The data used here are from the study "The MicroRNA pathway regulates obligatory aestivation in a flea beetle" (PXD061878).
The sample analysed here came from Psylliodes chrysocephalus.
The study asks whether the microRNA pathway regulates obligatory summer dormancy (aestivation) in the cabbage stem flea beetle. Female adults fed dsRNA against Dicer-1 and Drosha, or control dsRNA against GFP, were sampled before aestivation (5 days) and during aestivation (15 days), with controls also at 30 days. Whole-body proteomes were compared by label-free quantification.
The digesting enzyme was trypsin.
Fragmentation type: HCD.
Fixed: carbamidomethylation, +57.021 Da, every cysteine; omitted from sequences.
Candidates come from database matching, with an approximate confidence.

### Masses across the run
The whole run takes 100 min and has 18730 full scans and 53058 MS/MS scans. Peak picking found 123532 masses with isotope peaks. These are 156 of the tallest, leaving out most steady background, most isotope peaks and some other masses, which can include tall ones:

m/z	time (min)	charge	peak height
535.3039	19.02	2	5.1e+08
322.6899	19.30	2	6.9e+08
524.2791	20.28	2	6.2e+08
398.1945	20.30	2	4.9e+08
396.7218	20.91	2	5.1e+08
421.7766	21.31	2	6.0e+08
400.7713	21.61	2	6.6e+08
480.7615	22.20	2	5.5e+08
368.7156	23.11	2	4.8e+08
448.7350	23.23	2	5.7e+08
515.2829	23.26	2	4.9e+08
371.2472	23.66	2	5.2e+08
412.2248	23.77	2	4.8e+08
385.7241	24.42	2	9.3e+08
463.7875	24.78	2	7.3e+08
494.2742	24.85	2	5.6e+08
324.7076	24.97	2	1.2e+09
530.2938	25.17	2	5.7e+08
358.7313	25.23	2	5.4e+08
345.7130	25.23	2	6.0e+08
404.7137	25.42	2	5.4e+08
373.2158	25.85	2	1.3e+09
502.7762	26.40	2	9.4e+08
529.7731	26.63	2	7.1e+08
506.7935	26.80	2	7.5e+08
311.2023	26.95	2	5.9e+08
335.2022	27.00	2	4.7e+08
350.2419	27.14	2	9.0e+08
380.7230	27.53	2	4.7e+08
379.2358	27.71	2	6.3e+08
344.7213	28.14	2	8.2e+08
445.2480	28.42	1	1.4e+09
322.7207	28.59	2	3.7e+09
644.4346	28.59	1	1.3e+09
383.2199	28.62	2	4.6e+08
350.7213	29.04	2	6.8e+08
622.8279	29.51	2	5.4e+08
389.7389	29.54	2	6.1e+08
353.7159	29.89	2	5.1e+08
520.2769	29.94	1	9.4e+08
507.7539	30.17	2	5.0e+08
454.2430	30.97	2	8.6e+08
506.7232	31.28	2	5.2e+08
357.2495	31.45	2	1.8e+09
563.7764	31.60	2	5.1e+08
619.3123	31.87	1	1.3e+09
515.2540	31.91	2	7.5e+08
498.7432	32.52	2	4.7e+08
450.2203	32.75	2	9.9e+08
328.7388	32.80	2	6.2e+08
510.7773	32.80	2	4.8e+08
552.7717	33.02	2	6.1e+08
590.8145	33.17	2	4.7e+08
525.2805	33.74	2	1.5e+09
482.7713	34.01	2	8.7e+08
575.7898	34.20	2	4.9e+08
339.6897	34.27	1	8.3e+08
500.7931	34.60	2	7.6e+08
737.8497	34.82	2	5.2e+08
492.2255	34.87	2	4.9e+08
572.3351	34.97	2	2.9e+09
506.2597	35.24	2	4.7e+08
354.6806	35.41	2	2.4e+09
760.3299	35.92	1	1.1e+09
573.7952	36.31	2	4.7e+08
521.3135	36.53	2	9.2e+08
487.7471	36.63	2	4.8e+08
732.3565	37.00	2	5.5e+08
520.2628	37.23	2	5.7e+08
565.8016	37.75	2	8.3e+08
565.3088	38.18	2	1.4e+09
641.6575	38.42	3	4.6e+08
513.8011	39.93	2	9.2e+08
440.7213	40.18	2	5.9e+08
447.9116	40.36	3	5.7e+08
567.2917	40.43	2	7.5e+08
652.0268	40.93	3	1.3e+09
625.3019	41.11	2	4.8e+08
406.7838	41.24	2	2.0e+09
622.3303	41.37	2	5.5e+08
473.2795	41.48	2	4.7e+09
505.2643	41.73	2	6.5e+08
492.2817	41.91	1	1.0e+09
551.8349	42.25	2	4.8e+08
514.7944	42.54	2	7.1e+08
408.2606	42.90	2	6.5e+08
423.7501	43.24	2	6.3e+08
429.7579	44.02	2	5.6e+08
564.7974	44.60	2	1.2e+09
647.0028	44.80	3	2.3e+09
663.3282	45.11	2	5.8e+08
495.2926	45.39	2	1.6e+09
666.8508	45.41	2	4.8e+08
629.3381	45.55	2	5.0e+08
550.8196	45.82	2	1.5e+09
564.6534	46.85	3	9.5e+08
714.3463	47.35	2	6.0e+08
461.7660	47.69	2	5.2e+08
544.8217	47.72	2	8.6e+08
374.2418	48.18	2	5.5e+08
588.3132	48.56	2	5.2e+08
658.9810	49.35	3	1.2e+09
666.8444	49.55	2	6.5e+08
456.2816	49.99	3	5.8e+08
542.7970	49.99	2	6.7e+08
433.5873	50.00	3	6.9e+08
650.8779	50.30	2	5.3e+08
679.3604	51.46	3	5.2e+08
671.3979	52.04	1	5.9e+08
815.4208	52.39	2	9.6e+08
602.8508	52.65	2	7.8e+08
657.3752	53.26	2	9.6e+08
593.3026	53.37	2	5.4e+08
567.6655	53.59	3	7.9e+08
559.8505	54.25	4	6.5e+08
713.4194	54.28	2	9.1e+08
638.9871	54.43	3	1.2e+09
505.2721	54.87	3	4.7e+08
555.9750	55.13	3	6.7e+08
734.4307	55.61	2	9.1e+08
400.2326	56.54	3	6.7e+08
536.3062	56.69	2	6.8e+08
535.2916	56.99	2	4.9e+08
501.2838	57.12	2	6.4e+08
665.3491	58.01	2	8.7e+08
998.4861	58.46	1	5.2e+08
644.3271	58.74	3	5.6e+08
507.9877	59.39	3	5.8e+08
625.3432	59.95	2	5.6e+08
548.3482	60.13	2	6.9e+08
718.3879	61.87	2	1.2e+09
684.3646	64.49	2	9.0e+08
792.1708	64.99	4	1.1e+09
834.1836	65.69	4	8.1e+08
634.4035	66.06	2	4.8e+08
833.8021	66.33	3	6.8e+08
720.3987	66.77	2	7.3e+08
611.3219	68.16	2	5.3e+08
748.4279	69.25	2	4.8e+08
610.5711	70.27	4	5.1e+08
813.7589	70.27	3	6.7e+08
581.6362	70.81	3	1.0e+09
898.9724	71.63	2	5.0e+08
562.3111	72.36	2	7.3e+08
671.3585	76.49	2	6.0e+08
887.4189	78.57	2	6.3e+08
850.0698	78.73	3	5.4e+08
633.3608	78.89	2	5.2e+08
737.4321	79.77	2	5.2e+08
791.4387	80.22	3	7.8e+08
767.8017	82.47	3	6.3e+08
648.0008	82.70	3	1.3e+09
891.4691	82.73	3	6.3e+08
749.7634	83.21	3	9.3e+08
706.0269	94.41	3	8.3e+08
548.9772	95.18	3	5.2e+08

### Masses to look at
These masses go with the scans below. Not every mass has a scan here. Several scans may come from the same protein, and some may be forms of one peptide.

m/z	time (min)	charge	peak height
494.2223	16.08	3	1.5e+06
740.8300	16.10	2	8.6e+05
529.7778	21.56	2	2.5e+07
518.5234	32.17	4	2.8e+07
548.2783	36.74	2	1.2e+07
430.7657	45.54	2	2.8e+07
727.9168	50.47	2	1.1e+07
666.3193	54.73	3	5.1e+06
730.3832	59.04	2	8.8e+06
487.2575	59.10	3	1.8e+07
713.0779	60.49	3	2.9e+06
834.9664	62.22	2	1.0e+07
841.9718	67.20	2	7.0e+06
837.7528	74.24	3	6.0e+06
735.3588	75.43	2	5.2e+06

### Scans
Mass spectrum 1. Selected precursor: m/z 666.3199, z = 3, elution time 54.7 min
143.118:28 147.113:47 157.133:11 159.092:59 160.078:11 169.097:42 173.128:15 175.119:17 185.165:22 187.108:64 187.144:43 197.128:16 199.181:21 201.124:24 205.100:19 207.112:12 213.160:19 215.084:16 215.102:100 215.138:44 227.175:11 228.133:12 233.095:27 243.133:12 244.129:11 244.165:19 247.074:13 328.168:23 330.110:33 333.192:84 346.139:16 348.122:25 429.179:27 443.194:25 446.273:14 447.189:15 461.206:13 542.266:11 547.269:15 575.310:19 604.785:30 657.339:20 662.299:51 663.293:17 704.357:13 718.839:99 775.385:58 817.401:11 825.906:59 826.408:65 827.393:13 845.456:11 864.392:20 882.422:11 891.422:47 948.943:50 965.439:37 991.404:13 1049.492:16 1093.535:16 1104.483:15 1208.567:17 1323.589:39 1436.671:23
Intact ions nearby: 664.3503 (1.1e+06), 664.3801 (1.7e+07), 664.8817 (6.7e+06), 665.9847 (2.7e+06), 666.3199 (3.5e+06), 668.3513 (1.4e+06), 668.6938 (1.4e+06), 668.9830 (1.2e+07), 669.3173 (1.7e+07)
Possible identities:
* VDMTIIDDKTCEEIWK picked at isotope +1 [confident]
Explained peaks:
b2 215.102
y11++ 718.839
y2 333.192
y13++ M+1 826.408
a2 187.108
immonium W 159.092
y13++ 825.906
y12++ 775.385
y10++ 662.299
y15++ 948.943
y1 147.113
y14++ 891.422
TI internal 215.138
TI-CO internal 187.144
y10 1323.589
y7 965.439
DMT-H2O internal 330.110
y9++ 604.785
MT internal 233.095
b4-H2O 429.179
DMT internal 348.122
y11 1436.671
II-CO internal 199.181
y6 864.392
MT-CO internal 205.100
y4 575.310
y9 1208.567
TI-H2O internal 197.128
b3 346.139
y8 1093.535
MT-H2O internal 215.084
b4 447.189
y8++ 547.269
y3 446.273
y5 704.357
DM internal 247.074
DMTI internal 461.206
EI internal 243.133
y14-H2O++ 882.422
DK internal 244.129
y13-NH3++ 817.401
b5-H2O 542.266
II internal 227.175

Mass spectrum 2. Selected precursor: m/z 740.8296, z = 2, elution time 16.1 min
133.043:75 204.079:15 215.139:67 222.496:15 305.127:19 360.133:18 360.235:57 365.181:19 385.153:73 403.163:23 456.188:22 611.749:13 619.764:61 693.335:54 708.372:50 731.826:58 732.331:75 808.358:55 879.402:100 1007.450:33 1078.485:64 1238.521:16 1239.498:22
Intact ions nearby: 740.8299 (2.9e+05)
Possible identities:
* EICAQADMSDGKR [confident]
Explained peaks:
y8 879.402
immonium C(cam) 133.043
p-H2O++ M+1 732.331
b3-H2O 385.153
a2 215.139
y10 1078.485
y11++ 619.764
p-H2O++ 731.826
y3 360.235
y7 808.358
y6 693.335
y9 1007.450
b3 403.163
b4-H2O 456.188
CAQ internal 360.133
y11 1238.521

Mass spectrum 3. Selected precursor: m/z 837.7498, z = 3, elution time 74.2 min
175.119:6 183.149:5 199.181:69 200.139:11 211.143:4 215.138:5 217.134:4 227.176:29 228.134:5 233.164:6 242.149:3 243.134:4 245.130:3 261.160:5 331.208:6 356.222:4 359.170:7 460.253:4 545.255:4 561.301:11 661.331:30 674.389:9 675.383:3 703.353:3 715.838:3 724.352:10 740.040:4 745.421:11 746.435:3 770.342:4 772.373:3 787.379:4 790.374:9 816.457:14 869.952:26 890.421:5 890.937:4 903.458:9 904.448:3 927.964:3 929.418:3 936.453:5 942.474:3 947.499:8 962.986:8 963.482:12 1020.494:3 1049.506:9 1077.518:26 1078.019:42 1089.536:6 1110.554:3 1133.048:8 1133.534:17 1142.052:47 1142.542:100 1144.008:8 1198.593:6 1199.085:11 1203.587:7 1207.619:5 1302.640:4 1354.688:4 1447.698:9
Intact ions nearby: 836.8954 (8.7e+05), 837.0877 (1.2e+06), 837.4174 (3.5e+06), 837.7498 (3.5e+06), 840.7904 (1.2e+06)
Possible identities:
* IIEGGDADIRDFPYMAALTEVGR picked at isotope +2 [confident]
Explained peaks:
a2 199.181
y21++ 1142.052
y20++ M+1 1078.019
b2 227.176
y20++ 1077.518
y15++ 869.952
y21-NH3++ 1133.534
y8 816.457
y17++ M+1 963.482
y7 745.421
y22++ M+1 1199.085
y5 561.301
y6 674.389
y9 947.499
y17++ 962.986
y21-H2O++ 1133.048
y1 175.119
y3 331.208
y22++ 1198.593
LT internal 215.138
y11 1207.619
b3 356.222
IE internal 243.134
FP-CO internal 217.134
y4 460.253
b12 1302.640
y12 1354.688
y10 1110.554
FP internal 245.130
y18++ 1020.494

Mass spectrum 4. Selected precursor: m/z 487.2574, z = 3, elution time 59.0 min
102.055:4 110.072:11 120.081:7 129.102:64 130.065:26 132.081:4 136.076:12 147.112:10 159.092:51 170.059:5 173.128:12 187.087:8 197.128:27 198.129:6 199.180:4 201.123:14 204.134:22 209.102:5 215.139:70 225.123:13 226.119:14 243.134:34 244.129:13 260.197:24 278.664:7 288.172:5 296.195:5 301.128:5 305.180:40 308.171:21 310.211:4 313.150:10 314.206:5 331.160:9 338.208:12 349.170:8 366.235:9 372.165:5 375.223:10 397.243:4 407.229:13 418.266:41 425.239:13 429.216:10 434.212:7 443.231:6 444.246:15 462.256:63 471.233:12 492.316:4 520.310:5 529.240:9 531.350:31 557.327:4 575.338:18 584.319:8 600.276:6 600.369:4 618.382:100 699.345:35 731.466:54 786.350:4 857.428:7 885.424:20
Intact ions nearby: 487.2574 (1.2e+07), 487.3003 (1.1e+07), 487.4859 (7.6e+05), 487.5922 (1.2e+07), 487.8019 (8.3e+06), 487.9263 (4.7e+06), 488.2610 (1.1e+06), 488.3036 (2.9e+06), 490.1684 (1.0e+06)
Possible identities:
* VAHYLDWLSDKI [probable]
Explained peaks:
y4 462.256
immonium W 159.092
b6 699.345
y2 260.197
b3 308.171
b7 885.424
y5 575.338
y4-H2O 444.246
b4 471.233
immonium Y 136.076
immonium H 110.072
y3 375.223
SDK-H2O internal 313.150
SDK internal 331.160
HYLD internal 529.240
b5 584.319
b7-H2O++ 434.212
a7 857.428
y5++ 288.172
AHY internal 372.165
y5-H2O 557.327

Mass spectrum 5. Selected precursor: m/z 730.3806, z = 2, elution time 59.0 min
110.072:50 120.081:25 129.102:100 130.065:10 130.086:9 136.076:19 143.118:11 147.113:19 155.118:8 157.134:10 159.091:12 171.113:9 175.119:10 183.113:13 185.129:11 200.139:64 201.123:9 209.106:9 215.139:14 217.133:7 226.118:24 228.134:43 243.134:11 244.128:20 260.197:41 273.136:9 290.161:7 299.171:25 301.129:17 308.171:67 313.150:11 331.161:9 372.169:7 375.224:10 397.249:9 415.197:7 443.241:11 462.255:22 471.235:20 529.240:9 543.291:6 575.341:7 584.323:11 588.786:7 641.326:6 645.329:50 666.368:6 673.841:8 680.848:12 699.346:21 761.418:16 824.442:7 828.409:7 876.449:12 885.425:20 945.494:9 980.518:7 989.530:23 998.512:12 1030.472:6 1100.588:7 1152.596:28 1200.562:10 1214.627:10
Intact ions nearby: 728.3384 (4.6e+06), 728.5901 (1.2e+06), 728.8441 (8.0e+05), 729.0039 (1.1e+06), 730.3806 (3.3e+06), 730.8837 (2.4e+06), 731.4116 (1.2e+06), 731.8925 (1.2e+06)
The same neutral mass as scan 4, in a different charge state and at about the same time. The peaks in common include scan 4's b4, b5, b6, b7, y2, y3, y4 and y5.
Possible identities:
* VAHYLDWLSDKI [probable]
Explained peaks:
b3 308.171
y10++ 645.329
immonium H 110.072
y2 260.197
y9 1152.596
y8 989.530
y4 462.255
b6 699.346
DK internal 244.128
b4 471.235
b7 885.425
immonium Y 136.076
HY internal 301.129
y6 761.418
LS-H2O internal 183.113
y11++ 680.848
y7 876.449
b8 998.512
immonium W 159.091
SDK-H2O internal 313.150
a2 143.118
b5 584.323
a4 443.241
b10 1200.562
y3 375.224
LS internal 201.123
HY-CO internal 273.136
b2 171.113
HYLD internal 529.240
SDK internal 331.161
b3-H2O 290.161
LDW internal 415.197
y5 575.341
AHY internal 372.169

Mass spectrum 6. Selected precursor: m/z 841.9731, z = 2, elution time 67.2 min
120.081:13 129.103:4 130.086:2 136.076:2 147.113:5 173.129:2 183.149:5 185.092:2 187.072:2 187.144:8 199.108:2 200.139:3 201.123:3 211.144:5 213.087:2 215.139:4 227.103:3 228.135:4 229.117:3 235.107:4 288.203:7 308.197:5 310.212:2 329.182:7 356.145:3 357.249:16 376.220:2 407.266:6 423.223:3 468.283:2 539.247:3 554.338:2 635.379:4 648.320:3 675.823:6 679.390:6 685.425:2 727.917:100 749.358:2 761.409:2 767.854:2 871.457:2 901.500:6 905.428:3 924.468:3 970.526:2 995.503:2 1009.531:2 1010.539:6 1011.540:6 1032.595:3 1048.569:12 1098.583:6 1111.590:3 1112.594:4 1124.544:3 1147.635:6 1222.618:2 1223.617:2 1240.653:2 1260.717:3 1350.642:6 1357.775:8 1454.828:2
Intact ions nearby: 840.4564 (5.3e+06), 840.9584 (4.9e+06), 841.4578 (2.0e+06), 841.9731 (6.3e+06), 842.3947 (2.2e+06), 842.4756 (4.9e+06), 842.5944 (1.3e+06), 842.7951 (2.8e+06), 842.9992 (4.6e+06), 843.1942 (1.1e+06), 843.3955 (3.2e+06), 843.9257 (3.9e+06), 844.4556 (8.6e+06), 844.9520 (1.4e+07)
Possible identities:
* IDPPLVFSETVQPIK [confident]
Explained peaks:
y13++ 727.917
y3 357.249
immonium F 120.081
y9 1048.569
y12 1357.775
TVQ internal 329.182
y10 1147.635
y8 901.500
PPLV internal 407.266
y12++ 679.390
PPL internal 308.197
y1 147.113
PL-CO internal 183.149
PL internal 211.144
FS internal 235.107
VQ internal 228.135
y1-H2O 129.103
b6 635.379
b4 423.223
VQ-CO internal 200.139
a2 201.123
y11 1260.717
b2 229.117
DP internal 213.087
y4-NH3 468.283
PLV internal 310.212
y6 685.425
y1-NH3 130.086
DP-CO internal 185.092
PPLVF internal 554.338
y13 1454.828

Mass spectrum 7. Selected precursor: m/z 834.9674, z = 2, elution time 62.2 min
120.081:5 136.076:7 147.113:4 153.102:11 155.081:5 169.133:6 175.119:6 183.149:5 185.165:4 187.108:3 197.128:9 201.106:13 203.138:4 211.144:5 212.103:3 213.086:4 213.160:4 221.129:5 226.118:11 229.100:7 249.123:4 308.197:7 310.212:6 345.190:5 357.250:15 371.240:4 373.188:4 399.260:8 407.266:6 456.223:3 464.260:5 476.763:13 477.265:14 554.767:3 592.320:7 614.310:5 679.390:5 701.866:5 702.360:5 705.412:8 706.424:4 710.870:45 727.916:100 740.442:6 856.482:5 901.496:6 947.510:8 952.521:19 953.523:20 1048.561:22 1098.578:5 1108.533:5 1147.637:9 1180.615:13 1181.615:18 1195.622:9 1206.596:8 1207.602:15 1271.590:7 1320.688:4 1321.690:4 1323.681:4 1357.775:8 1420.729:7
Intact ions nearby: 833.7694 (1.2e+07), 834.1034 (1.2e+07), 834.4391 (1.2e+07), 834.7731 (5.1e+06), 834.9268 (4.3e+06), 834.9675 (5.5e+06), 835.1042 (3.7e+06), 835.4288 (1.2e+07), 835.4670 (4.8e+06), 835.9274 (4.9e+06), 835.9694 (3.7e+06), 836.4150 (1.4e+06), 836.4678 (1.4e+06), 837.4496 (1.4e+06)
Possible identities:
* VDPPIVFSETVQPIK [confident]
Explained peaks:
y13++ 727.916
y9 1048.561
y3 357.250
y10 1147.637
y12 1357.775
PPI internal 308.197
PPIV internal 407.266
y8 901.496
PIV internal 310.212
y12++ 679.390
immonium F 120.081
y1 147.113
a2 187.108
Further peaks fit a co-eluting peptide: FTPGAFTNQIQAAFR (2+), giving y1 175.119, b2 249.123, y4 464.260, y5 592.320, y8 947.510, y10 1195.622, y12 1323.681, y13 1420.729

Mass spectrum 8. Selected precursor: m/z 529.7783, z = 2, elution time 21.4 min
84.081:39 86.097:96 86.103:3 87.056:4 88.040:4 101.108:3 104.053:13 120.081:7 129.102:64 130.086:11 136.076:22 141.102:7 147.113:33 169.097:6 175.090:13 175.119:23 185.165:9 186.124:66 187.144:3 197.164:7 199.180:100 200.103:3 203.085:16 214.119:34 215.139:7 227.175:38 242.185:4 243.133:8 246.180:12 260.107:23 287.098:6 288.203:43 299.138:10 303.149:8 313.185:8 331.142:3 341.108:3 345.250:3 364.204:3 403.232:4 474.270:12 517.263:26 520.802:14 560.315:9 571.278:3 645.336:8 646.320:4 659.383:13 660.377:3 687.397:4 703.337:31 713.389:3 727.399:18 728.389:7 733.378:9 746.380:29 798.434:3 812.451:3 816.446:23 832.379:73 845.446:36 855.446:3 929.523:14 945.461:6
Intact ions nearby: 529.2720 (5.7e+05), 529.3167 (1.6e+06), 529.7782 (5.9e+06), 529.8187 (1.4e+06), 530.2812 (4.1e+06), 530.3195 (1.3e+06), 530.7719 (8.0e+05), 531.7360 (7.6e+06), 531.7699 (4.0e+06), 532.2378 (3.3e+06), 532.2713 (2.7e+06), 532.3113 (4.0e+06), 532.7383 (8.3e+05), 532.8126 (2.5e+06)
Possible identities:
* IIEGGDADIR [probable]
Explained peaks:
a2 199.180
immonium L/I 86.097
y8 832.379
y2 288.203
b2 227.175
y7 703.337
y1 175.119
y4 474.270
y9 945.461
immonium D 88.040
y3 403.232
y6 646.320
y5-H2O 571.278
Further peaks fit a co-eluting peptide: KIEVQDVVK (2+), giving y1 147.113, b2 242.185, y2 246.180, y3 345.250, b7 812.451, y7 816.446, y8 929.523

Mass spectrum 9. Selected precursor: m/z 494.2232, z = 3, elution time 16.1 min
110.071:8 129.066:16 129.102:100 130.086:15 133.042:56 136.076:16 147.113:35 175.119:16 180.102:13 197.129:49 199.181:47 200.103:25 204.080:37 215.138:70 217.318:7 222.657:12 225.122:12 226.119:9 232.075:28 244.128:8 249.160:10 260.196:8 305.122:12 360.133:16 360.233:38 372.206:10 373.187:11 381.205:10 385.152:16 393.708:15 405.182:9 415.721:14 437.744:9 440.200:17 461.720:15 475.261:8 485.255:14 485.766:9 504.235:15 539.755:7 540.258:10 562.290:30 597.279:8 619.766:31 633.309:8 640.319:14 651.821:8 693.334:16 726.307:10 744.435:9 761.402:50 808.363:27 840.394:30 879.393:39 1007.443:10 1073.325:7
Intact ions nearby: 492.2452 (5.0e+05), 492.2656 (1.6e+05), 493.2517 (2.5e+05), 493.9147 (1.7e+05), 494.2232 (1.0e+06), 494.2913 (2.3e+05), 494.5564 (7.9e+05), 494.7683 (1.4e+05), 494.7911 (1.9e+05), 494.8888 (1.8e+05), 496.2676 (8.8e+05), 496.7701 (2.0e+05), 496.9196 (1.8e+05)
Same neutral mass as scan 2, in a different charge state and at about the same time. Recurring here: scan 2's y3, y6, y7, y8, y9 and y11++.
Possible identities:
* EICAQADMSDGKR [confident]
Explained peaks:
a2 215.138
immonium C(cam) 133.042
y8 879.393
y3 360.233
y11++ 619.766
y5 562.290
y7 808.363
y8++ 440.200
y6 693.334
y1 175.119
b3-H2O 385.152
CAQ internal 360.133
y9++ 504.235
b2-H2O 225.122
y9 1007.443
y4 475.261
y10++ 539.755

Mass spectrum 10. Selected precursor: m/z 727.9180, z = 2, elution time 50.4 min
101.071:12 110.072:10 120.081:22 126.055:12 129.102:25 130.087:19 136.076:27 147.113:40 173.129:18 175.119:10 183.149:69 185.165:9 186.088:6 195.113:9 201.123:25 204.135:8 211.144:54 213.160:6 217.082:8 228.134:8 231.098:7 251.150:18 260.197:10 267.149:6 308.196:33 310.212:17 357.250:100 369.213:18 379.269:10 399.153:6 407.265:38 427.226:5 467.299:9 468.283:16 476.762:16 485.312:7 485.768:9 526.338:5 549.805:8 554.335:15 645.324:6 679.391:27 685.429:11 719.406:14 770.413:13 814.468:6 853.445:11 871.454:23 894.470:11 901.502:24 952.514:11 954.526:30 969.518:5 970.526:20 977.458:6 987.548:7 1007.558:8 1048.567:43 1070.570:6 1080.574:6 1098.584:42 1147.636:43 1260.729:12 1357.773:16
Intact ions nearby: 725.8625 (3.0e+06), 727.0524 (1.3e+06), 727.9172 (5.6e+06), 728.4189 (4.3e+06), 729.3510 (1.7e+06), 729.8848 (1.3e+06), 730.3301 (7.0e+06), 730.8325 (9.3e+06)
Compared with scan 7, the neutral mass is about 214.10 Da lighter. Recurring here: scan 7's y1, y3, y8, y9, y10, y12 and y12++.
Possible identities:
* PPIVFSETVQPIK [probable]
Explained peaks:
y3 357.250
PI-CO internal 183.149
PI internal 211.144
y9 1048.567
y10 1147.636
b10 1098.584
y1 147.113
b4 407.265
b3 308.196
y12++ 679.391
TV internal 201.123
y1-H2O 129.102
y8 901.502
b8 871.454
immonium F 120.081
b9 970.526
y1-NH3 130.087
TV-CO internal 173.129
PIV internal 310.212
y4-NH3 468.283
y12 1357.773
b5 554.335
p-NH3++ 719.406
b7 770.413
y11 1260.729
immonium Q 101.071
b9-H2O 952.514
y6 685.429
b8-H2O 853.445
a4 379.269
y2 260.197
b2 195.113
y4-H2O 467.299
IV-CO internal 185.165
VQ internal 228.134
SE internal 217.082
y4 485.312
ET internal 231.098
b10-H2O 1080.574
y7 814.468
IV internal 213.160
a5 526.338

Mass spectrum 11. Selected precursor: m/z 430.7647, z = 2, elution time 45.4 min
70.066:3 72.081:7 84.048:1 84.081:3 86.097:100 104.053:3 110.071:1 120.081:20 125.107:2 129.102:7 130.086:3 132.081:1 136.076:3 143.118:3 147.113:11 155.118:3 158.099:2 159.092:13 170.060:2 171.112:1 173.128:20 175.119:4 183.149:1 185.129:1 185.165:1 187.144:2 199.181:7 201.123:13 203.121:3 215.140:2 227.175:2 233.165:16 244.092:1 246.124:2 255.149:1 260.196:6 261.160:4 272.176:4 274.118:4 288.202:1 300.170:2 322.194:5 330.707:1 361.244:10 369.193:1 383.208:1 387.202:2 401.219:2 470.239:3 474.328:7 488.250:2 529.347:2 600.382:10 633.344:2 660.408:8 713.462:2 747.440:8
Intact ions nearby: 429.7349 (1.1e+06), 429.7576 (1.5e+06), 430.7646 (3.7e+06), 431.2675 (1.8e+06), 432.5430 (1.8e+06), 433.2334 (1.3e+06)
Possible identities:
* LSWITIK [confident]
Explained peaks:
immonium L/I 86.097
a2 173.128
immonium W 159.092
b2 201.123
y1 147.113
y3 361.244
y6 747.440
y5 660.408
y4 474.328
y1-H2O 129.102
y2 260.196
y5-NH3++ 322.194
WI-CO internal 272.176
SW internal 274.118
immonium K-NH3 84.081
y1-NH3 130.086
WIT internal 401.219
WI internal 300.170
IT internal 215.140
IT-CO internal 187.144
SW-CO internal 246.124
SWIT internal 488.250
b3 387.202
WIT-H2O internal 383.208
b3-H2O 369.193
y5++ 330.707

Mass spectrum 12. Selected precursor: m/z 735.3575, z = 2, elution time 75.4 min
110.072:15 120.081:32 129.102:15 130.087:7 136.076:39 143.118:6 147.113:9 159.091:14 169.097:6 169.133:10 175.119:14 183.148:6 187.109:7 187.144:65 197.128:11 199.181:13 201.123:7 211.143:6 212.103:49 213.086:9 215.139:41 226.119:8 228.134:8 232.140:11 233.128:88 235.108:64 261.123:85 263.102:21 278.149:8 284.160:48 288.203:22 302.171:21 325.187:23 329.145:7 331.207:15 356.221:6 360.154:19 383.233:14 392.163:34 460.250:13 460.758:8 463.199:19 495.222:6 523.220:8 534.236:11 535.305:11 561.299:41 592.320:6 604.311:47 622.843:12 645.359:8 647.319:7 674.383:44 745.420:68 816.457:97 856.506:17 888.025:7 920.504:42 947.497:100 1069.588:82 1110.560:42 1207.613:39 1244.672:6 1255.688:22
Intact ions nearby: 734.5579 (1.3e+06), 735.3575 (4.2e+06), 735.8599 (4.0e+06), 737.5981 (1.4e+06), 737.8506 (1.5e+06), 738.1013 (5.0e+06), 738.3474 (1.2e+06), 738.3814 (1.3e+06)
Possible identities:
* DFPYMAALTEVGR [confident]
Explained peaks:
y9 947.497
y8 816.457
PY-CO internal 233.128
PY internal 261.123
y7 745.420
LT-CO internal 187.144
a2 235.108
y11++ 604.311
y6 674.383
y10 1110.560
LT internal 215.139
y5 561.299
immonium Y 136.076
y11 1207.613
PYM internal 392.163
immonium F 120.081
b2 263.102
b3 360.154
PYMA internal 463.199
y3 331.207
y1 175.119
y4 460.250
PYMAA internal 534.236
LT-H2O internal 197.128
y2 232.140
b4 523.220
PYMAAL internal 647.319
a4 495.222

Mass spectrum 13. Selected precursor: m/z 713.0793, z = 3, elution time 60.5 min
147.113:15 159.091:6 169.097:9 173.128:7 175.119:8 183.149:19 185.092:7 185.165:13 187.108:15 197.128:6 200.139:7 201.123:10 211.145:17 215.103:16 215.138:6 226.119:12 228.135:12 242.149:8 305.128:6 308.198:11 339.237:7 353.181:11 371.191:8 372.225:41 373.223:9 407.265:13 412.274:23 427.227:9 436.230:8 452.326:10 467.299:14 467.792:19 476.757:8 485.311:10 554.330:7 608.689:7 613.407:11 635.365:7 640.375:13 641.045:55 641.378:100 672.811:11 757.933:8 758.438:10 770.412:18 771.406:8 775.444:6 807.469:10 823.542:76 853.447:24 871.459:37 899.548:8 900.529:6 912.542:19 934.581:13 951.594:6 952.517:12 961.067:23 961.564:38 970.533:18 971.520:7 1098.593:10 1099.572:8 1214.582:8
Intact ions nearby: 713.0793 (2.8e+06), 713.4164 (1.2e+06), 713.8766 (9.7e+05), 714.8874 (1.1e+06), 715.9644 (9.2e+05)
Possible identities:
* VDPPIVFSETVQPIKLPQK picked at isotope +2 [confident]
Explained peaks:
y17+++ M+1 641.378
y7 823.542
y17+++ 641.045
y3 372.225
y17++ M+1 961.564
y17++ 961.067
y7++ 412.274
y16++ 912.542
y8-NH3++ 467.792
b2 215.103
y1 147.113
a2 187.108
y4-H2O 467.299
PPIV internal 407.265
y8-NH3 934.581
PPI internal 308.198
y5 613.407
y14++ 807.469
y13++ M+1 758.438
PIKL internal 452.326
y4 485.311
y13++ 757.933
PPIVF internal 554.330
y16+++ 608.689
y8 951.594

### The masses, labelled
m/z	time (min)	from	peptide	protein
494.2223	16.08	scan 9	EICAQADMSDGKR	Peptidase S1 domain-containing protein (A0A9P0GLD4)
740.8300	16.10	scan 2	EICAQADMSDGKR	Peptidase S1 domain-containing protein (A0A9P0GLD4)
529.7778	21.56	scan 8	IIEGGDADIR	Peptidase S1 domain-containing protein (A0A9P0GLD4)
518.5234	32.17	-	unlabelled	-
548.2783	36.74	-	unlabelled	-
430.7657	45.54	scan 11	LSWITIK	Peptidase S1 domain-containing protein (A0A9P0GLD4)
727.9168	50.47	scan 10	PPIVFSETVQPIK	Peptidase S1 domain-containing protein (A0A9P0GLD4)
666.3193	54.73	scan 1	VDMTIIDDKTCEEIWK picked at isotope +1	Peptidase S1 domain-containing protein (A0A9P0GLD4)
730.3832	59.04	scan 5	VAHYLDWLSDKI	Peptidase S1 domain-containing protein (A0A9P0GLD4)
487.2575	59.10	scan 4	VAHYLDWLSDKI	Peptidase S1 domain-containing protein (A0A9P0GLD4)
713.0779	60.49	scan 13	VDPPIVFSETVQPIKLPQK picked at isotope +2	Peptidase S1 domain-containing protein (A0A9P0GLD4)
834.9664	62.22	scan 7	VDPPIVFSETVQPIK	Peptidase S1 domain-containing protein (A0A9P0GLD4)
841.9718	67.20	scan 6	IDPPLVFSETVQPIK	a variant or close relative of Peptidase S1 domain-containing protein (A0A9P0GLD4)
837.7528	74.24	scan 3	IIEGGDADIRDFPYMAALTEVGR picked at isotope +2	Peptidase S1 domain-containing protein (A0A9P0GLD4)
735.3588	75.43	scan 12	DFPYMAALTEVGR	Peptidase S1 domain-containing protein (A0A9P0GLD4)

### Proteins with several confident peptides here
- Scans 1, 2, 3, 4, 5, 6, 7, 8, 9, 10, 11, 12 and 13: 11 peptides of Peptidase S1 domain-containing protein (PSYICH_LOCUS14576, A0A9P0GLD4) or of its close relatives.